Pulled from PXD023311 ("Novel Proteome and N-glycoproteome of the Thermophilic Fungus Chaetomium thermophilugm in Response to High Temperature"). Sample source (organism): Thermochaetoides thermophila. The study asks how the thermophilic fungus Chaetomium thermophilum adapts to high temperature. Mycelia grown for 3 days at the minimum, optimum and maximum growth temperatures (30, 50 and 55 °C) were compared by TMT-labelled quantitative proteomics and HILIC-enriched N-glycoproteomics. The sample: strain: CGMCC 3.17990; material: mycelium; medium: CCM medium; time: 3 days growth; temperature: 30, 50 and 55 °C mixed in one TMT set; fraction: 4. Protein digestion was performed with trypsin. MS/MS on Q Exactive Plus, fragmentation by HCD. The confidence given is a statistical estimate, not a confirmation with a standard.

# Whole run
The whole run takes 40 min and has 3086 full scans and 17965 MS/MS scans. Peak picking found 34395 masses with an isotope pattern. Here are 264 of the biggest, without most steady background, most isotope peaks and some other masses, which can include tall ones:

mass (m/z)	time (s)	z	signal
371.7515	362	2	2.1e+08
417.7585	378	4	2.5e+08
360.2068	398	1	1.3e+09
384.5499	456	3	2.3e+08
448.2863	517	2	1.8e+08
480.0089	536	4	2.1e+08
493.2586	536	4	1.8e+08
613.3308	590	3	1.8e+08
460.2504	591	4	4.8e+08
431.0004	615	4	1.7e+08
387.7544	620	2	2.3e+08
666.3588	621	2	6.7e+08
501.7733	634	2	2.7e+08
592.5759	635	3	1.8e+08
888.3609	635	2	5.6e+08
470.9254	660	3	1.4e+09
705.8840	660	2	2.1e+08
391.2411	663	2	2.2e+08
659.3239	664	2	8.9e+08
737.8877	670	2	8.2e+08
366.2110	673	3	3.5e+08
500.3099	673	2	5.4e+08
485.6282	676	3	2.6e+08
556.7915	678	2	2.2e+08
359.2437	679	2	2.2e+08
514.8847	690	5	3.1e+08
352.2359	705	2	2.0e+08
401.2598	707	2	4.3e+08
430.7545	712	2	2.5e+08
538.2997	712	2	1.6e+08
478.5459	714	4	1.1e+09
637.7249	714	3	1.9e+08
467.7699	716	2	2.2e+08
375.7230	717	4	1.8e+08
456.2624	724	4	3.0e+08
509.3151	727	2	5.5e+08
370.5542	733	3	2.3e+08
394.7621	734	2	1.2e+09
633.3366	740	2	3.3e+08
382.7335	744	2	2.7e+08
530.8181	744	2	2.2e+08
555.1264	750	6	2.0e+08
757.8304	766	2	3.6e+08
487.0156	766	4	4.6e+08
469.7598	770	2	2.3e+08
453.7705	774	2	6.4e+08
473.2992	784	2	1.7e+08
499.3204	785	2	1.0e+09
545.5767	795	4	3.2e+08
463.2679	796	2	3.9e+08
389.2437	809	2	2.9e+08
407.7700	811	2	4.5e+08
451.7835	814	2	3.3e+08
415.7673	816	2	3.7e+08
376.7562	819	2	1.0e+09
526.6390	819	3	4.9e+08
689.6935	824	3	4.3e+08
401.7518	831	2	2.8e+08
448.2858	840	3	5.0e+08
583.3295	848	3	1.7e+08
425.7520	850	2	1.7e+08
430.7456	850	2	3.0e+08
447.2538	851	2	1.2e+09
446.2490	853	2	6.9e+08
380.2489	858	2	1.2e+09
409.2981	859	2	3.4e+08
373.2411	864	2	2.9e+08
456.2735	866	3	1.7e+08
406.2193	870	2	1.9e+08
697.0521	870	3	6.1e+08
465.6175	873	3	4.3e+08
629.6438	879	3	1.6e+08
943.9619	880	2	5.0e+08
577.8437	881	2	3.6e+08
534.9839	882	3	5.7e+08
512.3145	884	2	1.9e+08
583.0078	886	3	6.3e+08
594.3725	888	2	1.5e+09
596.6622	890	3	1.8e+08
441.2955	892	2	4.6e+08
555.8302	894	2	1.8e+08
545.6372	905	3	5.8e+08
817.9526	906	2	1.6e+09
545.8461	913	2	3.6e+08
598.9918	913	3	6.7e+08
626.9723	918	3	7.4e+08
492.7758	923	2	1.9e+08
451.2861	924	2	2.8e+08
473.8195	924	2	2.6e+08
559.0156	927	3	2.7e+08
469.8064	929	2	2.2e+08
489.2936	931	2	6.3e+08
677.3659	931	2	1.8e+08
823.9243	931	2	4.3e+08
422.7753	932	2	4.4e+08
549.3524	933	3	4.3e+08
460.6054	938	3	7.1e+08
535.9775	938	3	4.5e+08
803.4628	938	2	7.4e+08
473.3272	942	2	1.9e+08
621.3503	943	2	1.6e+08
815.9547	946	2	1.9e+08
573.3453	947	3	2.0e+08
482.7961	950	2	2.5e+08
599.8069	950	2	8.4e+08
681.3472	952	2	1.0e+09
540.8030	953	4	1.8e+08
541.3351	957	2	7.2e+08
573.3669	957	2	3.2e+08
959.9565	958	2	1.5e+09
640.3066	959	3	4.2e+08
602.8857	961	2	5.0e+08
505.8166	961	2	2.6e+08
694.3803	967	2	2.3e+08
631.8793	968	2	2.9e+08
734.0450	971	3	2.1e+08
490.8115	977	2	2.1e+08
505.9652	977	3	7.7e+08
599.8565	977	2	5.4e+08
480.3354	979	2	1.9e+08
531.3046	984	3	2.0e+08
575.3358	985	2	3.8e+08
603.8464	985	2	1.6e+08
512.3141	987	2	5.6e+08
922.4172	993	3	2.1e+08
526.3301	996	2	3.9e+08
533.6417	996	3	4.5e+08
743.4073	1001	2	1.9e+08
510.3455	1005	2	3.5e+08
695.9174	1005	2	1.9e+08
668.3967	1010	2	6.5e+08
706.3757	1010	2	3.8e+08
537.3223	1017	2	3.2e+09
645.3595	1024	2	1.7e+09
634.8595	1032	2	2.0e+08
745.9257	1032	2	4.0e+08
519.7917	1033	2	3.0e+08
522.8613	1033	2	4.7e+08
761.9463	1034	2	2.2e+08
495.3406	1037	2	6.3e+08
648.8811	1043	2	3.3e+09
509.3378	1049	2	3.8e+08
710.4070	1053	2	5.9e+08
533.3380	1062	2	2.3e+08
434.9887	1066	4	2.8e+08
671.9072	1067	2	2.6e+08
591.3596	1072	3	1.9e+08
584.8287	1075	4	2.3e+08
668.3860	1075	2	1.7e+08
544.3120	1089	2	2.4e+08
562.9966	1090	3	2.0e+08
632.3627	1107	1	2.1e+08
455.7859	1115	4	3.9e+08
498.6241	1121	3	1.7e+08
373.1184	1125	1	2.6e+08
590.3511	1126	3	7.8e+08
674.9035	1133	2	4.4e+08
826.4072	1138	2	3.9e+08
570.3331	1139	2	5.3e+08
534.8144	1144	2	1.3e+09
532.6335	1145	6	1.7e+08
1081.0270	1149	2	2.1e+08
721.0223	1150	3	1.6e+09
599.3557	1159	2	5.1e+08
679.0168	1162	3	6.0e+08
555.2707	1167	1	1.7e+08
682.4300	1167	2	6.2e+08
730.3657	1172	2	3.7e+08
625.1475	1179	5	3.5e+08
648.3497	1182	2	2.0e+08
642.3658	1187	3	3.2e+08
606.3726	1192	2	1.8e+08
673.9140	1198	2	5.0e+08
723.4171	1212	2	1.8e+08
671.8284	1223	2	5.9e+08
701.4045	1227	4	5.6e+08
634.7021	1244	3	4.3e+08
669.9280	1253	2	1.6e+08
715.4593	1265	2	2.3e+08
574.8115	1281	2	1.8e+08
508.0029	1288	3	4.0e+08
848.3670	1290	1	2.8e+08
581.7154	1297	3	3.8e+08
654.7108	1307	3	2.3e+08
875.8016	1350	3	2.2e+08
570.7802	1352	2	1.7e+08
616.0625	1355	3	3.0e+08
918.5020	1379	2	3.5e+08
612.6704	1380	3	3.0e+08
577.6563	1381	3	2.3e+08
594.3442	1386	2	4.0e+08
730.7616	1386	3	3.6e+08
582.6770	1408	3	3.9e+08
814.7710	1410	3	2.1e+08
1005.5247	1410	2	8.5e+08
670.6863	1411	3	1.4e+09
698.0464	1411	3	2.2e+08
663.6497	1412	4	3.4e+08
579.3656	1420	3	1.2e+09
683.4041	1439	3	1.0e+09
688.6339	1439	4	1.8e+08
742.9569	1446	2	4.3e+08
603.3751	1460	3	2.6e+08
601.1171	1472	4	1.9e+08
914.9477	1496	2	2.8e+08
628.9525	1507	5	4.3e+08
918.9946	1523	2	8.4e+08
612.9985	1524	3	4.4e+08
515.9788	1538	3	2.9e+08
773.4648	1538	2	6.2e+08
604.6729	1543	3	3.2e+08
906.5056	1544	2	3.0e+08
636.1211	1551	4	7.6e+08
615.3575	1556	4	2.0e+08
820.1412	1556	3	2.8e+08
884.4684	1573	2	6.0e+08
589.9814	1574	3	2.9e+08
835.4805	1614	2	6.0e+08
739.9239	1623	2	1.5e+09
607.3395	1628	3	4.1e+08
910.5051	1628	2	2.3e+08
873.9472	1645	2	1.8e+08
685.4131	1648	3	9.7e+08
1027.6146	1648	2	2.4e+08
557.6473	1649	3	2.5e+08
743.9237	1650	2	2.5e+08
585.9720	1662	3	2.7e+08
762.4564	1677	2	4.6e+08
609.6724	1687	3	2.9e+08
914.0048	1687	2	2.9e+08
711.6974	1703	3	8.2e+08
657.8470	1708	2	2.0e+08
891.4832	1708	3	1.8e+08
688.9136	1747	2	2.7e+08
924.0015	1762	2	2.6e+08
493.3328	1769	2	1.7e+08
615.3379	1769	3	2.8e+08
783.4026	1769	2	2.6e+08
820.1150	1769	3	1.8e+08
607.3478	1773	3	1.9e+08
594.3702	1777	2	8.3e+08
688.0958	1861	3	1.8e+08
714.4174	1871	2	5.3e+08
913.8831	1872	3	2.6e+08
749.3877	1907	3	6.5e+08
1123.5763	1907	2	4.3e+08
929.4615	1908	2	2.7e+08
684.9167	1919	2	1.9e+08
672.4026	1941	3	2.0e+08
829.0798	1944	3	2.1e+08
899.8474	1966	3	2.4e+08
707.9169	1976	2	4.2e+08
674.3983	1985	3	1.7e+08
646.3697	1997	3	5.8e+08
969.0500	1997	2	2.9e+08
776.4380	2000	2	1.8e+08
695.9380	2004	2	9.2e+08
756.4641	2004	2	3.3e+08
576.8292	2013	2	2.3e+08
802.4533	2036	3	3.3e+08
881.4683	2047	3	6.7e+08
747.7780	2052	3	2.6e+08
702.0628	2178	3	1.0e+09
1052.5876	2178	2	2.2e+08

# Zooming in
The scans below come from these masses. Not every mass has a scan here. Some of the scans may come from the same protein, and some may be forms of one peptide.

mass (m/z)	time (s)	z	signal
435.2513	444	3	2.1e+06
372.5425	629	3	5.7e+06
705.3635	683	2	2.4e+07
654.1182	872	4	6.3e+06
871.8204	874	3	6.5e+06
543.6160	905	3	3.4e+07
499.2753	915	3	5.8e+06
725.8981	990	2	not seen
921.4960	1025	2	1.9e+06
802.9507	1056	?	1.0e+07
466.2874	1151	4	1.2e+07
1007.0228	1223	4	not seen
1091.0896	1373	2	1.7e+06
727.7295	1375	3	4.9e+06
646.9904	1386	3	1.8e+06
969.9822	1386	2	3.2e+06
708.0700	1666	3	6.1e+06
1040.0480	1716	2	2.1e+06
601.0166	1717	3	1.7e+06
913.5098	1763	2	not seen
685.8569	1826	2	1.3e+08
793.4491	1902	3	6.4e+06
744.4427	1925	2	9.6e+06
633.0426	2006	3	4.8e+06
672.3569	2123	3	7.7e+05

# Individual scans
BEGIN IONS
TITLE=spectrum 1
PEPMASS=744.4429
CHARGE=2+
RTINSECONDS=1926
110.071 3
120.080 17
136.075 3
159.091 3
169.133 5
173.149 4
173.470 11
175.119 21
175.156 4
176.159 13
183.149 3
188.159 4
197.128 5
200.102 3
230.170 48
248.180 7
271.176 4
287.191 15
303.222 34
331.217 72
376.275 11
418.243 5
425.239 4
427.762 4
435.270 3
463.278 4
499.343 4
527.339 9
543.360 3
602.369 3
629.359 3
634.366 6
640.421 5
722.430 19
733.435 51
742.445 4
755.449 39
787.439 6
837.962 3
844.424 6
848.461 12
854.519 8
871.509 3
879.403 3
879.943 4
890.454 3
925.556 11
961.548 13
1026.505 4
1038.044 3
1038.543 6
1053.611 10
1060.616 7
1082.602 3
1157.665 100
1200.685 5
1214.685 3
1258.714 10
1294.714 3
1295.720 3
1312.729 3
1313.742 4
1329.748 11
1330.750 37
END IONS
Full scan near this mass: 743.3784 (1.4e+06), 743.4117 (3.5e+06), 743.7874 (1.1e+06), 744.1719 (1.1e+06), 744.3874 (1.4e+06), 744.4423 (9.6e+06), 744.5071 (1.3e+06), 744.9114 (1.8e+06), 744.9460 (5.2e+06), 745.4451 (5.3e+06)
Fragment annotation:
* 120.080 = immonium F
* 169.133 = int. PV-CO
* 175.119 = y(1)
* 197.128 = int. PV
* 200.102 = int. AQ
* 230.170 = whole tag
* 271.176 = y(2)-NH3
* 303.222 = a(1)
* 331.217 = b(1)
* 418.243 = y(3)-NH3
* 425.239 = int. PVID
* 435.270 = y(3)
* 499.343 = a(3)
* 527.339 = b(3)
* 634.366 = y(5)
* 640.421 = b(4)
* 733.435 = y(6)
* 755.449 = b(5)
* 848.461 = y(7)
* 854.519 = b(6)
* 925.556 = b(7)
* 961.548 = y(8)
* 1053.611 = b(8)
* 1060.616 = y(9)
* 1157.665 = y(10)
* 1200.685 = b(9)
Rank 1: [+229.1629]-TPVIDVAQFIR (99%)

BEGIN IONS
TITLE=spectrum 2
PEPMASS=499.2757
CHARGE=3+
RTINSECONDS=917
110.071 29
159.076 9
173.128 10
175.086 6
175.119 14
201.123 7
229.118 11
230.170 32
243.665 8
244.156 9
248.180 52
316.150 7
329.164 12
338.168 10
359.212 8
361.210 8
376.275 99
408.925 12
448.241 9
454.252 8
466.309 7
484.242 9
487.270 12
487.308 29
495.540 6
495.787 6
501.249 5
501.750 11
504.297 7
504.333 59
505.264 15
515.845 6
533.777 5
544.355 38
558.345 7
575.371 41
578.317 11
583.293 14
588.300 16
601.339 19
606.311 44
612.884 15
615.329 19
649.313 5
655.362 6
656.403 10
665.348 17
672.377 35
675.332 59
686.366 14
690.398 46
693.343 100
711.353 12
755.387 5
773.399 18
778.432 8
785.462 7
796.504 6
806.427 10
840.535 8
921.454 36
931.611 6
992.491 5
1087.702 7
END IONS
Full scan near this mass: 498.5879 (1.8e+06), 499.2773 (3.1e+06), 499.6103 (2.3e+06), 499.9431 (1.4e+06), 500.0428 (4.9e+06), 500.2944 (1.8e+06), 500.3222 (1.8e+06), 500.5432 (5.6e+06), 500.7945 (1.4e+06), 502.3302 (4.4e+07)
Fragment annotation:
* 110.071 = immonium H
* 175.119 = y(1)
* 230.170 = whole tag
* 359.212 = b(1)
* 448.241 = y(8) 2+
* 454.252 = y(4)
* 583.293 = y(5)
* 601.339 = b(3)
* 672.377 = b(4)
* 693.343 = y(6)-H2O
* 711.353 = y(6)
* 785.462 = b(5)
* 806.427 = y(7)-H2O
Rank 1: [+229.1629]-ELEALQEAHAR (65%); else another sequence or form (35%)

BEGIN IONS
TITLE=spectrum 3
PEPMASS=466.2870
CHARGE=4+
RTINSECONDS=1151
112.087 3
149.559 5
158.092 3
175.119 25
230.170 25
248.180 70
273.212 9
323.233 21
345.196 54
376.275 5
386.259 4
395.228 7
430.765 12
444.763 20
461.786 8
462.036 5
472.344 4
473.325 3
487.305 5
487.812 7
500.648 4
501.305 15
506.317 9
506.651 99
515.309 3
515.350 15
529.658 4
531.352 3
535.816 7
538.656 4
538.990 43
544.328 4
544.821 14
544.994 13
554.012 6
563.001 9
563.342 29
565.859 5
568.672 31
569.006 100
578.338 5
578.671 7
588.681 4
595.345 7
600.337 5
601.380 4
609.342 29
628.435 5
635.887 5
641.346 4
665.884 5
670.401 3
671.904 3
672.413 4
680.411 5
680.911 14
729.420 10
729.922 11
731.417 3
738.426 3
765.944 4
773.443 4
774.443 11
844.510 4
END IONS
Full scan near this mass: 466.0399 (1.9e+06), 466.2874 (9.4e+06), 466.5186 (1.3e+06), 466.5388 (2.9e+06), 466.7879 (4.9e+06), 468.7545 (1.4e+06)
Fragment annotation:
* 112.087 = immonium R-NH3
* 230.170 = whole tag
* 323.233 = y(3) 2+
* 376.275 = y(1)
* 444.763 = b(5) 2+
* 461.786 = p-H2O 4+
* 462.036 = p-NH3 4+
* 487.812 = y(6) 2+
* 501.305 = b(6) 2+
* 515.350 = y(2)-NH3
* 600.337 = b(8)-H2O 2+
* 609.342 = b(8) 2+
* 628.435 = y(3)-NH3
* 665.884 = b(9) 2+
* 844.510 = y(5)-NH3
Rank 1: [+229.1629]-EM[+15.9949]LRIIESLRK[+229.1629] (35%); else another sequence or form (65%)

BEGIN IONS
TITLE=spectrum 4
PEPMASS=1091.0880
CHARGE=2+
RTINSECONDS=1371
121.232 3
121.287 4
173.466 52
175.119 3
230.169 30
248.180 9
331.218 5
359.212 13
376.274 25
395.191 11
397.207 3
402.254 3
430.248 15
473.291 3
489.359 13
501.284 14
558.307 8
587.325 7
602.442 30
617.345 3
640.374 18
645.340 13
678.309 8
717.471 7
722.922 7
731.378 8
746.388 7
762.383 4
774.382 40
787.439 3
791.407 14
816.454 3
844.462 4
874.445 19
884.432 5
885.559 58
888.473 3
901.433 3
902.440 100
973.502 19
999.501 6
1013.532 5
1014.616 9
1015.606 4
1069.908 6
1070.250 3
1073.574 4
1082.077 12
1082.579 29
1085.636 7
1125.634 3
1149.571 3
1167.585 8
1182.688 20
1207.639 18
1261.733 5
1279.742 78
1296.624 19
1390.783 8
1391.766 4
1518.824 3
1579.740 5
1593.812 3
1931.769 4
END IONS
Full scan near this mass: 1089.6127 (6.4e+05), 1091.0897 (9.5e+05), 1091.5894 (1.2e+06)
Fragment annotation:
* 230.169 = whole tag
* 331.218 = a(1)
* 359.212 = b(1)
* 376.274 = y(1)
* 395.191 = int. PPAE
* 397.207 = int. PADL
* 402.254 = a(2)
* 430.248 = b(2)
* 473.291 = a(3)
* 489.359 = y(2)
* 501.284 = b(3)
* 558.307 = b(4)
* 602.442 = y(3)
* 617.345 = a(5)
* 640.374 = y(10) 2+
* 645.340 = b(5)
* 717.471 = y(4)
* 746.388 = a(6)
* 774.382 = b(6)
* 874.445 = a(7)
* 884.432 = b(7)-H2O
* 885.559 = y(6)
* 902.440 = b(7)
* 999.501 = b(8)
* 1082.077 = p-H2O 2+
* 1082.579 = p-NH3 2+
* 1085.636 = y(8)
* 1149.571 = b(10)-H2O
* 1167.585 = b(10)
* 1182.688 = y(9)
* 1261.733 = y(10)-H2O
* 1279.742 = y(10)
* 1296.624 = b(11)
* 1390.783 = y(11)-NH3
* 1518.824 = y(12)-H2O
* 1579.740 = b(14)
Rank 1: [+229.1629]-EAAGSEQPPAEPADLLK[+229.1629] (99%)

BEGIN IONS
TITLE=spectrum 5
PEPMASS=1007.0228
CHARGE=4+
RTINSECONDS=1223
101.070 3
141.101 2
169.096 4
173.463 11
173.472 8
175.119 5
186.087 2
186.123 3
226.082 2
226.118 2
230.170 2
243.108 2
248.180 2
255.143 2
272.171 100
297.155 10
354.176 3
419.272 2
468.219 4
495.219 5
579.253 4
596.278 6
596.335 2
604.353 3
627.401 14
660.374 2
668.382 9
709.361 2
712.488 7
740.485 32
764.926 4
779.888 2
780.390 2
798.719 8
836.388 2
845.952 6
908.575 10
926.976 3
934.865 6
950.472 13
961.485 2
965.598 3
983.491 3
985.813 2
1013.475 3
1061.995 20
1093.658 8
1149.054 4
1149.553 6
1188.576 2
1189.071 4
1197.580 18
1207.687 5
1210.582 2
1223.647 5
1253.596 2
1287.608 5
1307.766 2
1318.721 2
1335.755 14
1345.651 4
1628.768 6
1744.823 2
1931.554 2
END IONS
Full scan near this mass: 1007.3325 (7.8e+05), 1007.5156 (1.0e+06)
Fragment annotation:
* 101.070 = immonium Q
* 141.101 = int. PA-CO
* 169.096 = int. PA
* 175.119 = y(1)
* 186.087 = int. GQ
* 226.118 = int. QP
* 230.170 = whole tag
* 243.108 = int. QN
* 255.143 = y(2)-NH3
* 272.171 = y(2)
* 297.155 = int. QPA
* 354.176 = int. PAGQ
* 468.219 = int. QNQP
* 495.219 = int. PPANN[+0.9840]
* 596.278 = int. PAGQNQ
* 627.401 = b(4)
* 709.361 = y(7)
* 712.488 = a(5)
* 740.485 = b(5)
* 779.888 = y(16) 2+
* 780.390 = y(16) 2+ 13C
* 798.719 = y(25) 3+
* 908.575 = b(7)
* 950.472 = y(20) 2+
* 961.485 = y(10)-H2O
* 965.598 = b(8)
* 1093.658 = b(9)
* 1149.054 = y(24) 2+
* 1149.553 = y(24) 2+ 13C
* 1188.576 = y(25)-H2O 2+
* 1189.071 = y(25)-NH3 2+
* 1197.580 = y(25) 2+
* 1207.687 = b(10)
* 1307.766 = a(11)
* 1318.721 = b(11)-NH3
* 1335.755 = b(11)
* 1345.651 = y(28) 2+
Rank 1: [+229.1629]-LGLNLPAGQNQPAQPPANN[+0.9840]GGQVPGGDRPAQAPGAPDPR (85%); else another sequence or form (15%)

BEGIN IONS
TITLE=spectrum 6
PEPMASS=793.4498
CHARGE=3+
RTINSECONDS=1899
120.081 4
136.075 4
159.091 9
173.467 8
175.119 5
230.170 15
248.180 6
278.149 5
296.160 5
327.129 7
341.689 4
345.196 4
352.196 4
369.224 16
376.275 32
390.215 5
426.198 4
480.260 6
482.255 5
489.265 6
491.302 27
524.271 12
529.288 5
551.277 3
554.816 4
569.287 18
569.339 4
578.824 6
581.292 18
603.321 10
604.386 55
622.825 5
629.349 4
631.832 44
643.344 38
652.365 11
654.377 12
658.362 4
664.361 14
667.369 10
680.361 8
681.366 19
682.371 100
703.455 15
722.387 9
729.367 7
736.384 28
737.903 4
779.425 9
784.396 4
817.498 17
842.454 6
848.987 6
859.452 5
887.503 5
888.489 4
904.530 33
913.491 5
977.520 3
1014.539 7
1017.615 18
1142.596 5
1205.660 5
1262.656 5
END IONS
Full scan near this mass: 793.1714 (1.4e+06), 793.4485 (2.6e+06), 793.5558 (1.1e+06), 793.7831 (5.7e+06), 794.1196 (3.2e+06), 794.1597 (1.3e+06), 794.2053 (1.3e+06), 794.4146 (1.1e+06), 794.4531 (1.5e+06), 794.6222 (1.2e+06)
Fragment annotation:
* 230.170 = whole tag
* 278.149 = int. PPT-H2O
* 296.160 = int. PPT
* 341.689 = b(4) 2+
* 345.196 = b(1)
* 376.275 = y(1)
* 390.215 = b(5) 2+
* 480.260 = b(7)-H2O 2+
* 482.255 = b(2)
* 489.265 = b(7) 2+
* 491.302 = y(2)
* 524.271 = int. PPTLN[+0.9840]
* 551.277 = b(3)-H2O
* 569.287 = b(3)
* 581.292 = int. PPTLN[+0.9840]G
* 603.321 = b(9) 2+
* 604.386 = y(3)
* 622.825 = b(10)-H2O 2+
* 631.832 = b(10) 2+
* 654.377 = a(4)
* 664.361 = b(4)-H2O
* 681.366 = b(11) 2+
* 682.371 = b(4)
* 703.455 = y(4)
* 737.903 = b(12) 2+
* 779.425 = b(5)
* 817.498 = y(5)
* 848.987 = y(14) 2+
* 887.503 = y(6)-NH3
* 904.530 = y(6)
* 977.520 = b(7)
* 1017.615 = y(7)
* 1262.656 = b(10)
Rank 1: [+229.1629]-DHSLPPTLN[+0.9840]GVLSNVIDK[+229.1629] (95%)

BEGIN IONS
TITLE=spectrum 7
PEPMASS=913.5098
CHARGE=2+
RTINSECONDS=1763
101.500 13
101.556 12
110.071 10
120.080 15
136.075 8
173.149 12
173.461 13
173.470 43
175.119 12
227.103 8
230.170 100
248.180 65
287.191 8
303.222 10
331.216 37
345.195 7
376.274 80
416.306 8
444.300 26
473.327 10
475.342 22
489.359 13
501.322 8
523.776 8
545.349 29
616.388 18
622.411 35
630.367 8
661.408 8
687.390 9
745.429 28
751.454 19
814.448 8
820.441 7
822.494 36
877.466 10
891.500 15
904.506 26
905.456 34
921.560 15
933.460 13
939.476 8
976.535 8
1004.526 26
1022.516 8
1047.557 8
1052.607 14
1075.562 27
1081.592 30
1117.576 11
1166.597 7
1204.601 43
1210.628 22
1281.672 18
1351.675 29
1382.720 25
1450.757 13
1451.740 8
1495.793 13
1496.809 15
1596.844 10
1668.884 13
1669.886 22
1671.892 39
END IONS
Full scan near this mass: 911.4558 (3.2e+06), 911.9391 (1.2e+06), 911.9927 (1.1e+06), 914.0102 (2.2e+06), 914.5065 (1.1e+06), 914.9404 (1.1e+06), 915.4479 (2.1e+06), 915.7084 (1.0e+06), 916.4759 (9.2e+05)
Fragment annotation:
* 120.080 = immonium F
* 230.170 = whole tag
* 303.222 = a(1)
* 331.216 = b(1)
* 376.274 = y(1)
* 416.306 = a(2)
* 444.300 = b(2)
* 475.342 = y(2)
* 545.349 = b(3)
* 616.388 = b(4)
* 622.411 = y(3)
* 745.429 = b(5)
* 751.454 = y(4)
* 822.494 = y(5)
* 877.466 = a(6)
* 904.506 = p-H2O 2+
* 905.456 = b(6)
* 921.560 = y(6)
* 976.535 = a(7)
* 1004.526 = b(7)
* 1075.562 = b(8)
* 1081.592 = y(7)
* 1204.601 = b(9)
* 1210.628 = y(8)
* 1281.672 = y(9)
* 1351.675 = b(10)
* 1382.720 = y(10)
* 1450.757 = b(11)
* 1495.793 = y(11)
* 1496.809 = y(11) 13C
Rank 1: [+229.1629]-TLTAEC[+57.0215]VAEFVK[+229.1629] (99%)

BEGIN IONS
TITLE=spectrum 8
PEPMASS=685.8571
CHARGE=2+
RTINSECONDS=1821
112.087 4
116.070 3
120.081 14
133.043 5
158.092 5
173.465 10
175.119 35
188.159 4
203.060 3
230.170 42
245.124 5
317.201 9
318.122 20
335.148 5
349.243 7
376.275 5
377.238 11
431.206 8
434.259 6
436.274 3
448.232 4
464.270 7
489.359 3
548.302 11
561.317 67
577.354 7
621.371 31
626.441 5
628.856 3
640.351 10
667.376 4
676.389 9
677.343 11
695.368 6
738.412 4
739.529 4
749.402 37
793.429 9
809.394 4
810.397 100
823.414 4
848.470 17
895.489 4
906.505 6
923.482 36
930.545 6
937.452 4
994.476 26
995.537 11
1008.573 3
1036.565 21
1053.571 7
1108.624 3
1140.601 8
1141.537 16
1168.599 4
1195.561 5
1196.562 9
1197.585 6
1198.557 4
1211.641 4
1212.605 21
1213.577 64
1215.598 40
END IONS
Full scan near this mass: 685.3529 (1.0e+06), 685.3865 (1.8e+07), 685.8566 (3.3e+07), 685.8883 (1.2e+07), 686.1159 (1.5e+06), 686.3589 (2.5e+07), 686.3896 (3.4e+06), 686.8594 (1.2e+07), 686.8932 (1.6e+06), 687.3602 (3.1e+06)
Fragment annotation:
* 112.087 = immonium R-NH3
* 120.081 = immonium F
* 133.043 = immonium C(cam)
* 158.092 = y(1)-NH3
* 175.119 = y(1)
* 230.170 = whole tag
* 318.122 = y(2)-NH3
* 335.148 = y(2)
* 349.243 = a(1)
* 377.238 = b(1)
* 431.206 = y(3)-NH3
* 434.259 = b(2)
* 448.232 = y(3)
* 548.302 = b(3)
* 561.317 = y(4)
* 667.376 = a(4)
* 677.343 = p-NH3 2+
* 695.368 = b(4)
* 810.397 = b(5)
* 823.414 = y(6)
* 895.489 = a(6)
* 923.482 = b(6)
* 937.452 = y(7)
* 994.476 = y(8)
* 1008.573 = a(7)
* 1036.565 = b(7)
Rank 1: [+229.1629]-FGNFDILC[+57.0215]R (99%)
Likely co-fragmented peptide: [+229.1629]-SFIGDVFISR, charge 2, m/z 685.39; its peaks: b(2) 464.270, b(3) 577.354, y(5) 621.371, b(5) 749.402, b(6) 848.470, y(8) 906.505, b(7) 995.537, y(9) 1053.571, b(8) 1108.624

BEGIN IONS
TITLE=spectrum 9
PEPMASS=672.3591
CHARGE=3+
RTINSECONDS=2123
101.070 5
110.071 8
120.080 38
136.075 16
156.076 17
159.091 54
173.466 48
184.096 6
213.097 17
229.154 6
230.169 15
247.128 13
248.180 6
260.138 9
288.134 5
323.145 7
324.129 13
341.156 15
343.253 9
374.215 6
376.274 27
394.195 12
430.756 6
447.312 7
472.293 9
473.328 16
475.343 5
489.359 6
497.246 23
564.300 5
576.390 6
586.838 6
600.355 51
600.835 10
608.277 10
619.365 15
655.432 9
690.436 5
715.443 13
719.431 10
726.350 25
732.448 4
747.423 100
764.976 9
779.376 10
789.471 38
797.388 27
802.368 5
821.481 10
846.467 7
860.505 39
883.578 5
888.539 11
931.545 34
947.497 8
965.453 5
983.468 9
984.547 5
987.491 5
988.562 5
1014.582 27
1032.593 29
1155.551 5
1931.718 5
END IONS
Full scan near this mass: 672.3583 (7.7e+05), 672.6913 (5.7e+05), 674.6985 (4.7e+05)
Fragment annotation:
* 101.070 = immonium Q
* 110.071 = immonium H
* 120.080 = immonium F
* 156.076 = y(1)
* 159.091 = immonium W
* 213.097 = y(2)
* 230.169 = whole tag
* 260.138 = int. TW-CO
* 288.134 = int. TW
* 323.145 = y(3)-H2O
* 324.129 = y(3)-NH3
* 341.156 = y(3)
* 343.253 = b(1)
* 472.293 = b(2)
* 497.246 = y(5)
* 600.355 = b(3)
* 608.277 = y(6)-NH3
* 719.431 = a(4)
* 726.350 = y(7)
* 747.423 = b(4)
* 779.376 = y(8)-H2O
* 797.388 = y(8)
* 860.505 = b(5)
* 931.545 = b(6)
* 965.453 = y(9)-H2O
* 983.468 = y(9)
* 1014.582 = b(7)-H2O
* 1032.593 = b(7)
* 1155.551 = y(11)
Rank 1: [+229.1629]-IEQFLATWATQGVQGH (90%)

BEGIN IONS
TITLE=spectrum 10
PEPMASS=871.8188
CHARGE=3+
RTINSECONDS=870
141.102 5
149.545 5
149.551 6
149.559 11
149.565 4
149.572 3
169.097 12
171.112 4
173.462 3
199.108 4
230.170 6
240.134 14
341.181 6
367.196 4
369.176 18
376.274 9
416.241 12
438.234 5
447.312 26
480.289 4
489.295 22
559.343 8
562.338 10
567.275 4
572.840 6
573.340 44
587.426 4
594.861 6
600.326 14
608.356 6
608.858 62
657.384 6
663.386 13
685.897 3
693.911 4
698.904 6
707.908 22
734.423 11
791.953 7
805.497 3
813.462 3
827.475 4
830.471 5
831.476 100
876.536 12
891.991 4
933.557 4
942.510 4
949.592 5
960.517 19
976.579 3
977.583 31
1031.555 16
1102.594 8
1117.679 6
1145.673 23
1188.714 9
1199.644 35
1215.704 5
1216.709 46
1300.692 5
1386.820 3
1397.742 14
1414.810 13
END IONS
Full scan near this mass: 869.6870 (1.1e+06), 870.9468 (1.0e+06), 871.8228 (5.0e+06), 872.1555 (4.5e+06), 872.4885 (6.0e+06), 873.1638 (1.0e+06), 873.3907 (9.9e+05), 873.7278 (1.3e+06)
Fragment annotation:
* 141.102 = int. PA-CO
* 169.097 = int. PA
* 171.112 = int. TP-CO
* 199.108 = int. TP
* 230.170 = whole tag
* 240.134 = int. PAA
* 341.181 = int. ATPA
* 367.196 = int. APTP
* 369.176 = int. PAAE
* 376.274 = y(1)
* 416.241 = y(6) 2+
* 438.234 = int. PAAPT
* 447.312 = y(2)
* 480.289 = b(5)-H2O 2+
* 489.295 = b(5) 2+
* 562.338 = y(3)
* 567.275 = int. PTPAAE
* 573.340 = b(7) 2+
* 587.426 = b(1)
* 600.326 = y(10) 2+
* 608.858 = b(8) 2+
* 657.384 = b(9) 2+
* 663.386 = y(4)
* 698.904 = b(10)-H2O 2+
* 707.908 = b(10) 2+
* 734.423 = y(5)
* 791.953 = b(12) 2+
* 805.497 = b(3)
* 813.462 = y(6)-H2O
* 827.475 = b(13) 2+
* 831.476 = y(6)
* 876.536 = b(4)
* 891.991 = b(14) 2+
* 942.510 = y(7)-H2O
* 949.592 = a(5)
* 960.517 = y(7)
* 977.583 = b(5)
* 1031.555 = y(8)
* 1102.594 = y(9)
* 1117.679 = a(7)
* 1145.673 = b(7)
* 1188.714 = a(8)
* 1199.644 = y(10)
* 1216.709 = b(8)
* 1300.692 = y(11)
* 1386.820 = a(10)
* 1397.742 = y(12)
* 1414.810 = b(10)
Rank 1: [+229.1629]-K[+229.1629]SMATPAAPTPAAEPATDAK[+229.1629] (99%)

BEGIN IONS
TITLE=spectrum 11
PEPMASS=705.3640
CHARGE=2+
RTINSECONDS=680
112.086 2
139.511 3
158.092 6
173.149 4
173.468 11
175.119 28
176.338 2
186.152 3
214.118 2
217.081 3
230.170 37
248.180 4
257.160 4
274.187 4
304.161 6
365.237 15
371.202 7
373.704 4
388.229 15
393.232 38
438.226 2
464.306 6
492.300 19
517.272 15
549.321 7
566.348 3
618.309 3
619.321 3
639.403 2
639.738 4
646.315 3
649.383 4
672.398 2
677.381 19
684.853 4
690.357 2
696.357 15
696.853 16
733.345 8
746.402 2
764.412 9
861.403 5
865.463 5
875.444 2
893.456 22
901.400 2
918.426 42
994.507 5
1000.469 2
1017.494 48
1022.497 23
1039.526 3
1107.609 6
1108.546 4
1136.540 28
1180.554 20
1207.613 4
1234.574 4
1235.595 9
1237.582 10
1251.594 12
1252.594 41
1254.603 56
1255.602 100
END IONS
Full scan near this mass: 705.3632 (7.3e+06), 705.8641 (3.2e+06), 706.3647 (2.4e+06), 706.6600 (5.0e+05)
Fragment annotation:
* 112.086 = immonium R-NH3
* 158.092 = y(1)-NH3
* 175.119 = y(1)
* 214.118 = int. NV
* 217.081 = int. SE
* 230.170 = whole tag
* 257.160 = y(2)-NH3
* 274.187 = y(2)
* 365.237 = a(1)
* 371.202 = y(3)-NH3
* 388.229 = y(3)
* 393.232 = b(1)
* 464.306 = a(2)
* 492.300 = b(2)
* 517.272 = y(4)
* 549.321 = b(3)
* 646.315 = y(5)
* 649.383 = a(4)
* 677.381 = b(4)
* 696.357 = p-H2O 2+
* 696.853 = p-NH3 2+
* 733.345 = y(6)
* 746.402 = b(5)-H2O
* 764.412 = b(5)
* 861.403 = y(7)
* 865.463 = a(6)
* 875.444 = b(6)-H2O
* 893.456 = b(6)
* 901.400 = y(8)-NH3
* 918.426 = y(8)
* 994.507 = a(7)
* 1000.469 = y(9)-NH3
* 1017.494 = y(9)
* 1022.497 = b(7)
* 1108.546 = a(8)
* 1136.540 = b(8)
Rank 1: [+229.1629]-YVGQSEENVR (99%)

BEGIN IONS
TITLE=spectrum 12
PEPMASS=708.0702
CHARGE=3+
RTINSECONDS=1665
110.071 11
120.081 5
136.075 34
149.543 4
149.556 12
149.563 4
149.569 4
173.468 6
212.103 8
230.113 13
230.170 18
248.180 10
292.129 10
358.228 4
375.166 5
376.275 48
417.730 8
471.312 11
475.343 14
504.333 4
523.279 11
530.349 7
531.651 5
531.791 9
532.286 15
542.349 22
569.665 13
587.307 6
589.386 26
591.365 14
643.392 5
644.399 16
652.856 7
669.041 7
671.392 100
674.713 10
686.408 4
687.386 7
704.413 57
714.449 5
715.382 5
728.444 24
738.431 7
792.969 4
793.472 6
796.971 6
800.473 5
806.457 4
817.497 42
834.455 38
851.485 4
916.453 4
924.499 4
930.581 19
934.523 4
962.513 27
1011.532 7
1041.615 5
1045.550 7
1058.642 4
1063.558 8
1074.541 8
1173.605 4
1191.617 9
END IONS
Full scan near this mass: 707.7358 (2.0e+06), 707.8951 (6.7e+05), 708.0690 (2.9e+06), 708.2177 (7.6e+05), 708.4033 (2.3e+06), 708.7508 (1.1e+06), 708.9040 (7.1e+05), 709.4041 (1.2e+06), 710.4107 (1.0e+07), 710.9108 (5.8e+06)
Fragment annotation:
* 136.075 = immonium Y
* 212.103 = int. QT-H2O
* 230.113 = int. QT
* 230.170 = whole tag
* 292.129 = int. YQ
* 358.228 = b(2)
* 376.275 = y(1)
* 471.312 = b(3)
* 475.343 = y(2)
* 542.349 = b(4)
* 589.386 = y(3)
* 643.392 = a(5)
* 644.399 = a(5) 13C
* 671.392 = b(5)
* 686.408 = y(4)-H2O
* 687.386 = y(4)-NH3
* 704.413 = y(4)
* 800.473 = y(5)-NH3
* 806.457 = a(6)
* 817.497 = y(5)
* 834.455 = b(6)
* 930.581 = y(6)
* 934.523 = a(7)
* 962.513 = b(7)
* 1041.615 = y(7)-NH3
* 1045.550 = b(8)-H2O
* 1058.642 = y(7)
* 1063.558 = b(8)
* 1173.605 = b(9)-H2O
* 1191.617 = b(9)
Rank 1: [+229.1629]-GAIAEYQTQLIDNVK[+229.1629] selected as M+1 (99%)

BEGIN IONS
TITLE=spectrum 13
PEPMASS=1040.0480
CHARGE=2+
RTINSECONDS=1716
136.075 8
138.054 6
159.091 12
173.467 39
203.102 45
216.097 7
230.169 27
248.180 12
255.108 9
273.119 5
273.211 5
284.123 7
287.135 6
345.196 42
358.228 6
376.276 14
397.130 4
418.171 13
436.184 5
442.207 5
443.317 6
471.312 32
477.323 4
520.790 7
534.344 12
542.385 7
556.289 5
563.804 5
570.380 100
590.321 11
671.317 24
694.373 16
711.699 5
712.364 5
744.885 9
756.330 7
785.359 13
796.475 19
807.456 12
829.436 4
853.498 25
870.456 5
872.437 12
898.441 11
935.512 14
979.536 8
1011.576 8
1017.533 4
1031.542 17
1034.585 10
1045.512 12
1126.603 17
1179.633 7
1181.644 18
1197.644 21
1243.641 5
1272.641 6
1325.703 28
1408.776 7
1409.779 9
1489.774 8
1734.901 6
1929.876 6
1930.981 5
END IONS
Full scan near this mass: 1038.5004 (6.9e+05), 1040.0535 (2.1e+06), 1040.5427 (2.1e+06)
Fragment annotation:
* 230.169 = whole tag
* 345.196 = b(1)
* 376.276 = y(1)
* 477.323 = y(2)
* 534.344 = y(3)
* 556.289 = b(3)
* 671.317 = b(4)
* 694.373 = y(4)
* 785.359 = b(5)
* 807.456 = y(5)
* 898.441 = b(6)
* 935.512 = y(6)
* 1031.542 = p-NH3 2+
* 1034.585 = y(7)
* 1045.512 = b(7)
* 1181.644 = y(8)
* 1272.641 = b(9)
* 1408.776 = y(10)
* 1409.779 = y(10) 13C
* 1734.901 = y(13)
Rank 1: [+229.1629]-DPNDNIFVQLC[+57.0215]GTK[+229.1629] (99%)

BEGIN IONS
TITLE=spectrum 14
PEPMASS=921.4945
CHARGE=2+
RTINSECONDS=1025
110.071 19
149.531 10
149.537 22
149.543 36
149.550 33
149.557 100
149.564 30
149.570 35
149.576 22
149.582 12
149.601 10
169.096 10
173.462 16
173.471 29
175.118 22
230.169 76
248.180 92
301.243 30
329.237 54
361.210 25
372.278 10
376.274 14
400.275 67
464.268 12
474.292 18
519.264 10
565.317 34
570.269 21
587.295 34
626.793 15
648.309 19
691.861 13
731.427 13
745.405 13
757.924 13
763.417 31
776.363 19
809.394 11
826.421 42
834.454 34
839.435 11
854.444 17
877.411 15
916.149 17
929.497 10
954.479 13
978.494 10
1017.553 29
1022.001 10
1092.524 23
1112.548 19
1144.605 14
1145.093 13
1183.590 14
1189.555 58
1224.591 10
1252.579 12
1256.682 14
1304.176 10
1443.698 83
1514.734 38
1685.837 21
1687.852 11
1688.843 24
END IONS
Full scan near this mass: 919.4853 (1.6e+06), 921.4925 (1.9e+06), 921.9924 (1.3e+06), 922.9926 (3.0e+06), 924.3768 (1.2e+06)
Fragment annotation: none
Rank 1: no reliable match

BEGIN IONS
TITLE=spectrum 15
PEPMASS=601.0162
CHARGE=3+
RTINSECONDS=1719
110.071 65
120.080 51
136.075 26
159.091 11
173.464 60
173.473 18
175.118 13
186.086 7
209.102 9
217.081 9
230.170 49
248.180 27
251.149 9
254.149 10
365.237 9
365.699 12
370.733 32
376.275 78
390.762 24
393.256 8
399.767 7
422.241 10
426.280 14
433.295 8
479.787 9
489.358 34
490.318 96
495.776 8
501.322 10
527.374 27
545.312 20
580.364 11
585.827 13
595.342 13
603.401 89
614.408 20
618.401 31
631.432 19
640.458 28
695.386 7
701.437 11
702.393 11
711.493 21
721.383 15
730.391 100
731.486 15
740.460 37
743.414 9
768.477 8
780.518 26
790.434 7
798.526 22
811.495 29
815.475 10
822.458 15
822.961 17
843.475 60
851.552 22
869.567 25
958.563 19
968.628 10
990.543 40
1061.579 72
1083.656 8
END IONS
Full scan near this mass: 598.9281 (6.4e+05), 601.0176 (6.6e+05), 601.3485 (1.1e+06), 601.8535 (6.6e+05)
Fragment annotation:
* 110.071 = immonium H
* 120.080 = immonium F
* 186.086 = int. GQ
* 209.102 = int. AH
* 230.170 = whole tag
* 251.149 = int. HL
* 370.733 = y(4) 2+
* 376.275 = y(1)
* 479.787 = y(6) 2+
* 490.318 = y(2)
* 545.312 = b(3)
* 595.342 = p-NH3 3+
* 603.401 = y(3)
* 702.393 = a(5)
* 730.391 = b(5)
* 740.460 = y(4)
* 811.495 = y(5)
* 815.475 = a(6)
* 843.475 = b(6)
* 958.563 = y(6)
* 990.543 = b(7)
* 1061.579 = b(8)
Rank 1: [+229.1629]-DSIGQIFAHLNK[+229.1629] (99%)

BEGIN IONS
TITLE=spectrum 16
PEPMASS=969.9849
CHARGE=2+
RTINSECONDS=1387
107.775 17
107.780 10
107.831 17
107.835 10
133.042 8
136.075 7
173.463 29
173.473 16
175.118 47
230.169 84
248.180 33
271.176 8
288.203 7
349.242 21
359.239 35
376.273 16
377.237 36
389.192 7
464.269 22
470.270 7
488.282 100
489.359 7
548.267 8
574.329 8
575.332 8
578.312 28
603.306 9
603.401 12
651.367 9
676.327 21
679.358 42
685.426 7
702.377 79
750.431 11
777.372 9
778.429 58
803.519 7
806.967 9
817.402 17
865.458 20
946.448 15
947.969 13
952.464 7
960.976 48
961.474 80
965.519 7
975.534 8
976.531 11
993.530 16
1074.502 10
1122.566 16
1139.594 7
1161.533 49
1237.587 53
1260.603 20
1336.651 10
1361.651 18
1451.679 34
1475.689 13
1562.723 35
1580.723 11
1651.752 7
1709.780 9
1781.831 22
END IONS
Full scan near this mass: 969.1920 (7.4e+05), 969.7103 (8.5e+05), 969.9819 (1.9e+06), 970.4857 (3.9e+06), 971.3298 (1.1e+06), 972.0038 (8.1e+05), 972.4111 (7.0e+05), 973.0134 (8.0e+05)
Fragment annotation:
* 175.118 = y(1)
* 230.169 = whole tag
* 271.176 = y(2)-NH3
* 288.203 = y(2)
* 349.242 = a(1)
* 359.239 = y(3)
* 377.237 = b(1)
* 464.269 = b(2)
* 470.270 = y(4)-H2O
* 488.282 = y(4)
* 578.312 = b(3)
* 603.306 = y(5)
* 651.367 = a(4)
* 679.358 = b(4)
* 702.377 = y(6)
* 750.431 = a(5)
* 778.429 = b(5)
* 817.402 = y(7)
* 865.458 = b(6)
* 946.448 = y(8)
* 960.976 = p-H2O 2+
* 961.474 = p-NH3 2+
* 1074.502 = y(9)
* 1122.566 = b(8)
* 1161.533 = y(10)
* 1237.587 = b(9)
* 1260.603 = y(11)
* 1336.651 = b(10)
* 1361.651 = y(12)
* 1451.679 = b(11)
* 1475.689 = y(13)
* 1562.723 = y(14)
* 1580.723 = b(12)
* 1651.752 = b(13)
Rank 1: [+229.1629]-FSNTVSQEDVDEALR (99%)

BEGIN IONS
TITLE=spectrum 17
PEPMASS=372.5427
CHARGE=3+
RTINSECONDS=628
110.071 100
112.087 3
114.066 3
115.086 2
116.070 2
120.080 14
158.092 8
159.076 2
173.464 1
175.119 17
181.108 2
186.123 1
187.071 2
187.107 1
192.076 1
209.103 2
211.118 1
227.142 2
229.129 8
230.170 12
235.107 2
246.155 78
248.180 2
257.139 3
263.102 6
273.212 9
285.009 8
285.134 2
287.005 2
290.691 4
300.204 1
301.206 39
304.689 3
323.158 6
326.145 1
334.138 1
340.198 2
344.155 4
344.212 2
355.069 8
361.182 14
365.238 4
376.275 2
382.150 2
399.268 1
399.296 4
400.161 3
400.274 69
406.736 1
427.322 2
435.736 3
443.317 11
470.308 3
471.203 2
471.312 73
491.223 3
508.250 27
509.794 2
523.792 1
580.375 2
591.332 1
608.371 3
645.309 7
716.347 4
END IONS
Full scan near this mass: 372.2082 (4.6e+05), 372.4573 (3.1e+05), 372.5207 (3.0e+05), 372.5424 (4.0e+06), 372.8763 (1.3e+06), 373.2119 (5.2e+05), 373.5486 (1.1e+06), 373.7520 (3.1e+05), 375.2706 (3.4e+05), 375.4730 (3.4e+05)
Fragment annotation:
* 110.071 = immonium H
* 112.087 = immonium R-NH3
* 120.080 = immonium F
* 158.092 = y(1)-NH3
* 159.076 = int. DA-CO
* 175.119 = y(1)
* 181.108 = int. AH-CO
* 187.071 = int. DA
* 209.103 = int. AH
* 229.129 = y(2)-NH3
* 230.170 = whole tag
* 235.107 = int. FD-CO
* 246.155 = y(2)
* 257.139 = int. HF-CO
* 263.102 = int. FD
* 273.212 = a(1)
* 285.134 = int. HF
* 301.206 = b(1)
* 304.689 = b(4) 2+
* 323.158 = y(5) 2+
* 334.138 = int. FDA
* 344.155 = y(3)-NH3
* 361.182 = y(3)
* 400.161 = int. HFD
* 400.274 = b(2)
* 435.736 = b(6) 2+
* 443.317 = a(3)
* 471.312 = b(3)
* 491.223 = y(4)-NH3
* 508.250 = y(4)
* 580.375 = a(4)
* 608.371 = b(4)
* 645.309 = y(5)
* 716.347 = y(6)
Rank 1: [+229.1629]-AVAHFDAR (99%)

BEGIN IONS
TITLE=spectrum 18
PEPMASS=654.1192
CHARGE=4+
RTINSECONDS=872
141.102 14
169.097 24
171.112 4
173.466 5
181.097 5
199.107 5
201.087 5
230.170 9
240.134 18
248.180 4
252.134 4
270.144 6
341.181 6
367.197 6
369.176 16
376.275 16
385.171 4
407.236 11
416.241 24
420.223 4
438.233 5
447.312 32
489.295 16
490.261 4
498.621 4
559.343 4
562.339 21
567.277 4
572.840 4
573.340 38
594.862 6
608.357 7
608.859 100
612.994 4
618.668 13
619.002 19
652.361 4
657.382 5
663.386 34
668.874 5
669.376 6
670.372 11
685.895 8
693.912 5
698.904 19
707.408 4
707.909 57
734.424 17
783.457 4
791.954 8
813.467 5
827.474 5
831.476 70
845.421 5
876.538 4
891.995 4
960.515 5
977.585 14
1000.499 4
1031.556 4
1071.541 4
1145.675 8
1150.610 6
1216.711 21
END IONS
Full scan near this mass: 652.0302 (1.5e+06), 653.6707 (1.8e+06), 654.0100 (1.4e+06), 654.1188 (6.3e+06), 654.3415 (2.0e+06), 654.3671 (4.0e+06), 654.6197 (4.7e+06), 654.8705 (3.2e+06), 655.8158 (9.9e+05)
Same neutral mass as scan 10, in a different charge state and at about the same time. Recurring here: that scan's y(2), y(3), y(4), y(5), y(6), y(6) 2+, y(7) and y(8).
Fragment annotation:
* 141.102 = int. PA-CO
* 169.097 = int. PA
* 171.112 = int. TP-CO
* 181.097 = int. TP-H2O
* 199.107 = int. TP
* 201.087 = int. AE
* 230.170 = whole tag
* 240.134 = int. PAA
* 252.134 = int. ATP-H2O
* 270.144 = int. ATP
* 341.181 = int. ATPA
* 367.197 = int. APTP
* 369.176 = int. PAAE
* 376.275 = y(1)
* 385.171 = int. PATD
* 407.236 = y(6)-H2O 2+
* 416.241 = y(6) 2+
* 438.233 = int. PAAPT
* 447.312 = y(2)
* 489.295 = b(5) 2+
* 562.339 = y(3)
* 567.277 = int. PTPAAE
* 573.340 = b(7) 2+
* 608.859 = b(8) 2+
* 657.382 = b(9) 2+
* 663.386 = y(4)
* 698.904 = b(10)-H2O 2+
* 707.909 = b(10) 2+
* 734.424 = y(5)
* 791.954 = b(12) 2+
* 813.467 = y(6)-H2O
* 827.474 = b(13) 2+
* 831.476 = y(6)
* 876.538 = b(4)
* 891.995 = b(14) 2+
* 960.515 = y(7)
* 977.585 = b(5)
* 1031.556 = y(8)
* 1145.675 = b(7)
* 1216.711 = b(8)
Rank 1: [+229.1629]-K[+229.1629]SMATPAAPTPAAEPATDAK[+229.1629] (99%)

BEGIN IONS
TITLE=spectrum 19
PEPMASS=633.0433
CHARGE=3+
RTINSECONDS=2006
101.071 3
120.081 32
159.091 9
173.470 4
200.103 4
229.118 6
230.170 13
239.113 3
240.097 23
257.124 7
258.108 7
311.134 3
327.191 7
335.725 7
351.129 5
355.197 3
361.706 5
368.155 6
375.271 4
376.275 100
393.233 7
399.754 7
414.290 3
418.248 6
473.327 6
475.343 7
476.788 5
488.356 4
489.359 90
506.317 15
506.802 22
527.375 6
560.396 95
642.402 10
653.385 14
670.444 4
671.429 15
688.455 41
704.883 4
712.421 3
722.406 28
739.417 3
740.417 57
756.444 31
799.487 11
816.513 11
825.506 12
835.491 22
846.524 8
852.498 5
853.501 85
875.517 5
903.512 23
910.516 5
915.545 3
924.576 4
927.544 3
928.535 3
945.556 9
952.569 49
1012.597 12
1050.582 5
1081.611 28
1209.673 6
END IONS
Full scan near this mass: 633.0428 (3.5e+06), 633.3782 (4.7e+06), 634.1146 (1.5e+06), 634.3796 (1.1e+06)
Fragment annotation:
* 101.071 = immonium Q
* 120.081 = immonium F
* 200.103 = int. QA
* 229.118 = int. VE
* 230.170 = whole tag
* 240.097 = int. EQ-H2O
* 257.124 = int. QQ
* 258.108 = int. EQ
* 376.275 = y(1)
* 393.233 = b(1)
* 489.359 = y(2)
* 506.317 = b(2)
* 560.396 = y(3)
* 653.385 = b(3)
* 670.444 = y(4)-H2O
* 671.429 = y(4)-NH3
* 688.455 = y(4)
* 712.421 = a(4)
* 722.406 = b(4)-H2O
* 740.417 = b(4)
* 799.487 = y(5)-NH3
* 816.513 = y(5)
* 825.506 = a(5)
* 835.491 = b(5)-H2O
* 853.501 = b(5)
* 924.576 = a(6)
* 927.544 = y(6)-H2O
* 928.535 = y(6)-NH3
* 945.556 = y(6)
* 952.569 = b(6)
* 1081.611 = b(7)
* 1209.673 = b(8)
Rank 1: [+229.1629]-YIFSLVEQQAIK[+229.1629] (99%)

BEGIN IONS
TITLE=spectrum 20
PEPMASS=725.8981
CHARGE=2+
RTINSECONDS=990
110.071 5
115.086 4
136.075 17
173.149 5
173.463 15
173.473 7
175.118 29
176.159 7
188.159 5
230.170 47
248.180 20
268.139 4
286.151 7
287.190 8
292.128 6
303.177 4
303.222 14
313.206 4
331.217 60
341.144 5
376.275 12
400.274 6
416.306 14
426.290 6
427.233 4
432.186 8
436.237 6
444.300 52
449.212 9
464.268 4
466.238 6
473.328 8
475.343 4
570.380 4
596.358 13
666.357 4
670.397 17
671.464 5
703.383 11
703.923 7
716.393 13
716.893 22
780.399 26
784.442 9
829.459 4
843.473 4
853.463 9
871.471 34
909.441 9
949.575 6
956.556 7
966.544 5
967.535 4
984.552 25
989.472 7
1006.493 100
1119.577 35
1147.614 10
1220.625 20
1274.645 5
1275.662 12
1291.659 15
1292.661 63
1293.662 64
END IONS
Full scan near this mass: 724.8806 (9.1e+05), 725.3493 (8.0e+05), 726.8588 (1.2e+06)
Fragment annotation:
* 136.075 = immonium Y
* 175.118 = y(1)
* 230.170 = whole tag
* 286.151 = y(2)-NH3
* 292.128 = int. YQ
* 303.177 = y(2)
* 303.222 = a(1)
* 331.217 = b(1)
* 341.144 = int. PEN
* 416.306 = a(2)
* 426.290 = b(2)-H2O
* 444.300 = b(2)
* 449.212 = y(3)-NH3
* 466.238 = y(3)
* 666.357 = y(5)
* 670.397 = b(4)
* 716.393 = p-H2O 2+
* 716.893 = p-H2O 2+ 13C
* 780.399 = y(6)
* 784.442 = b(5)
* 843.473 = a(6)
* 853.463 = b(6)-H2O
* 871.471 = b(6)
* 909.441 = y(7)
* 956.556 = a(7)
* 966.544 = b(7)-H2O
* 967.535 = b(7)-NH3
* 984.552 = b(7)
* 989.472 = y(8)-NH3
* 1006.493 = y(8)
* 1119.577 = y(9)
* 1147.614 = b(8)
Rank 1: [+229.1629]-TLPENSIYQR selected as M+1 (99%)

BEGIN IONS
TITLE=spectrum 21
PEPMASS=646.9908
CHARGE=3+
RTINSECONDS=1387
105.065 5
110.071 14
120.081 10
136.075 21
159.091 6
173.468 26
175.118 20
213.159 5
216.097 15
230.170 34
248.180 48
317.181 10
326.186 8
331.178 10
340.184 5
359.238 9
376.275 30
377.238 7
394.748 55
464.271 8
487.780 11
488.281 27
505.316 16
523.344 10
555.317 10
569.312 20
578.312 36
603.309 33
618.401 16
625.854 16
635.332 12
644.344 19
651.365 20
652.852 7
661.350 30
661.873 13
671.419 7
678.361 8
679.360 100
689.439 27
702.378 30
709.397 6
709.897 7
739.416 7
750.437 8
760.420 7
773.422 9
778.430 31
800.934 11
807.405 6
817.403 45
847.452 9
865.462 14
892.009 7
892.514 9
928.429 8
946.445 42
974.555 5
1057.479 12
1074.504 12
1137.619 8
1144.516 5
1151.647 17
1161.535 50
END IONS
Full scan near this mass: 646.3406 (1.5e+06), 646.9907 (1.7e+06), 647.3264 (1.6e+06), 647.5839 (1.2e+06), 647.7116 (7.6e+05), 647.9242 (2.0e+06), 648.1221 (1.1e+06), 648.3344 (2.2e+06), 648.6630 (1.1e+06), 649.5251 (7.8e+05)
The same neutral mass as scan 16, in a different charge state and at about the same time. Shared peaks include that scan's y(3), y(4), y(5), y(6), y(7), y(8), y(9) and y(10).
Fragment annotation:
* 120.081 = immonium F
* 175.118 = y(1)
* 216.097 = int. NT
* 230.170 = whole tag
* 359.238 = y(3)
* 377.238 = b(1)
* 464.271 = b(2)
* 488.281 = y(4)
* 578.312 = b(3)
* 603.309 = y(5)
* 651.365 = a(4)
* 661.350 = b(4)-H2O
* 679.360 = b(4)
* 702.378 = y(6)
* 750.437 = a(5)
* 760.420 = b(5)-H2O
* 778.430 = b(5)
* 817.403 = y(7)
* 847.452 = b(6)-H2O
* 865.462 = b(6)
* 928.429 = y(8)-H2O
* 946.445 = y(8)
* 1057.479 = y(9)-NH3
* 1074.504 = y(9)
* 1144.516 = y(10)-NH3
* 1161.535 = y(10)
Rank 1: [+229.1629]-FSNTVSQEDVDEALR (99%)

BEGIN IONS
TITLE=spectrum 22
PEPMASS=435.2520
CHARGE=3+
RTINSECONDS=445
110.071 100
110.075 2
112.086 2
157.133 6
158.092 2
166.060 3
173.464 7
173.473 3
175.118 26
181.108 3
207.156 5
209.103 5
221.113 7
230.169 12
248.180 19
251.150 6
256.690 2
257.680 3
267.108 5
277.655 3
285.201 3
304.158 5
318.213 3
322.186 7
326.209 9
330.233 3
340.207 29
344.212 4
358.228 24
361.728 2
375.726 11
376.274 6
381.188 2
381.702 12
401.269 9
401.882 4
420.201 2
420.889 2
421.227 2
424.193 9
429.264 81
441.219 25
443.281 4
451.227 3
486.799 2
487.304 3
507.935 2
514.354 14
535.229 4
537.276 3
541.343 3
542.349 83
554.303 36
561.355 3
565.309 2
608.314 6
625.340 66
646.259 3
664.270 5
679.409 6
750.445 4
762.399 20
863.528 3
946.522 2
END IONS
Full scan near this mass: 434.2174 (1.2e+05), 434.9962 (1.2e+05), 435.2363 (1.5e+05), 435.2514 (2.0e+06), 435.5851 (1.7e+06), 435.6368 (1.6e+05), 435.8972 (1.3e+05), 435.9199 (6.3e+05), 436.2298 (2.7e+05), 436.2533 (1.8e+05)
Fragment annotation:
* 110.071 = immonium H
* 112.086 = immonium R-NH3
* 158.092 = y(1)-NH3
* 175.118 = y(1)
* 181.108 = int. HA-CO
* 209.103 = int. HA
* 221.113 = y(3) 2+
* 230.169 = whole tag
* 251.150 = int. IH
* 267.108 = int. HE
* 277.655 = y(4) 2+
* 304.158 = y(2)
* 322.186 = int. AIH
* 330.233 = a(1)
* 340.207 = b(4) 2+
* 358.228 = b(1)
* 375.726 = b(5) 2+
* 381.702 = y(6) 2+
* 401.269 = a(2)
* 424.193 = y(3)-NH3
* 429.264 = b(2)
* 441.219 = y(3)
* 451.227 = int. ALHE
* 514.354 = a(3)
* 537.276 = y(4)-NH3
* 542.349 = b(3)
* 554.303 = y(4)
* 608.314 = y(5)-NH3
* 625.340 = y(5)
* 679.409 = b(4)
* 750.445 = b(5)
* 762.399 = y(6)
* 863.528 = b(6)
* 946.522 = y(8)
Rank 1: [+229.1629]-QAIHALHER (99%)

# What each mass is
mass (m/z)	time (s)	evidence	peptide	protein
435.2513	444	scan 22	[+229.1629]-QAIHALHER	Dynein heavy chain, cytoplasmic (G0S3U5)
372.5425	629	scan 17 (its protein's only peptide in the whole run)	[+229.1629]-AVAHFDAR	26S proteasome regulatory subunit-like protein (G0S2A0) (rests on one peptide)
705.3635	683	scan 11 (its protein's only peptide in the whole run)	[+229.1629]-YVGQSEENVR	Vesicular-fusion protein SEC18 (G0RYH0) (rests on one peptide)
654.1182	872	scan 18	[+229.1629]-K[+229.1629]SMATPAAPTPAAEPATDAK[+229.1629]	Putative high mobility group protein (G0SF24)
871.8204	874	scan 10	[+229.1629]-K[+229.1629]SMATPAAPTPAAEPATDAK[+229.1629]	Putative high mobility group protein (G0SF24)
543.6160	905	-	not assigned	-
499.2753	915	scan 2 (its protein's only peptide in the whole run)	[+229.1629]-ELEALQEAHAR (uncertain)	Anaphase-promoting complex, subunit CDC26 (G0SGN3), if the peptide is right (rests on one peptide)
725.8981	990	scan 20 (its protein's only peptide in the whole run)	[+229.1629]-TLPENSIYQR selected as M+1	Acylglycerone-phosphate reductase-like protein (G0S7W7) (rests on one peptide)
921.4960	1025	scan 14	not assigned	-
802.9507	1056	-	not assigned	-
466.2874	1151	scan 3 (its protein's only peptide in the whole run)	[+229.1629]-EM[+15.9949]LRIIESLRK[+229.1629] (only a guess)	Nedd8-specific protease-like protein (G0SC56), if the peptide is right (rests on one peptide)
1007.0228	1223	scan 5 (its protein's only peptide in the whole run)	[+229.1629]-LGLNLPAGQNQPAQPPANN[+0.9840]GGQVPGGDRPAQAPGAPDPR	RING-type E3 ubiquitin transferase (G0SGY6) (rests on one peptide)
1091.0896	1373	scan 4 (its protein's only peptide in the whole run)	[+229.1629]-EAAGSEQPPAEPADLLK[+229.1629]	Vacuolar ATP synthase subunit d-like protein (G0S621) (rests on one peptide)
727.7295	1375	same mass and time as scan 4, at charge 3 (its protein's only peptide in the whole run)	[+229.1629]-EAAGSEQPPAEPADLLK[+229.1629]	Vacuolar ATP synthase subunit d-like protein (G0S621) (rests on one peptide)
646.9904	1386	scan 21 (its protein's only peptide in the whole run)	[+229.1629]-FSNTVSQEDVDEALR	MCM7 (rests on one peptide)
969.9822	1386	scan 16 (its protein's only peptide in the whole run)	[+229.1629]-FSNTVSQEDVDEALR	MCM7 (rests on one peptide)
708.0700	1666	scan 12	[+229.1629]-GAIAEYQTQLIDNVK[+229.1629] selected as M+1	Dynein heavy chain, cytoplasmic (G0S3U5)
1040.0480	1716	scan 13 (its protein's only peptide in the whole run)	[+229.1629]-DPNDNIFVQLC[+57.0215]GTK[+229.1629]	JmjC domain-containing protein (G0S937) (rests on one peptide)
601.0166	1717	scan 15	[+229.1629]-DSIGQIFAHLNK[+229.1629]	Dynein heavy chain, cytoplasmic (G0S3U5)
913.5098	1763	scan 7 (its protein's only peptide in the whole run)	[+229.1629]-TLTAEC[+57.0215]VAEFVK[+229.1629]	AAA+ ATPase domain-containing protein (G0SI18) (rests on one peptide)
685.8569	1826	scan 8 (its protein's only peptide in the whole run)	[+229.1629]-FGNFDILC[+57.0215]R	Export control protein CHS7-like protein (G0RZF8) (rests on one peptide)
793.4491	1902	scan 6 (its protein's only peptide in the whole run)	[+229.1629]-DHSLPPTLN[+0.9840]GVLSNVIDK[+229.1629]	Carboxypeptidase (G0SFE3) (rests on one peptide)
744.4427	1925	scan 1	[+229.1629]-TPVIDVAQFIR	Putative high mobility group protein (G0SF24)
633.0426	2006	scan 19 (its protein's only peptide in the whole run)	[+229.1629]-YIFSLVEQQAIK[+229.1629]	RING-type E3 ubiquitin transferase (G0SGY6) (rests on one peptide)
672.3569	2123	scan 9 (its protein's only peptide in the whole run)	[+229.1629]-IEQFLATWATQGVQGH	BNA5 (rests on one peptide)

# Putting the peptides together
- Scans 1, 10 and 18: 2 peptides of Putative high mobility group protein (CTHT_0060550, G0SF24, Chaetomium thermophilum). These scans cover residues 46-56 and 305-324 of its 362 residues.
- Scans 5 and 19: 2 peptides of RING-type E3 ubiquitin transferase (CTHT_0068020, G0SGY6, Chaetomium thermophilum). These scans cover residues 193-204 and 415-453 of its 869 residues.
- Scans 12, 15 and 22: 3 peptides of Dynein heavy chain, cytoplasmic (CTHT_0038920, G0S3U5, Chaetomium thermophilum). These scans cover residues 390-401 and 630-653 of its 4413 residues.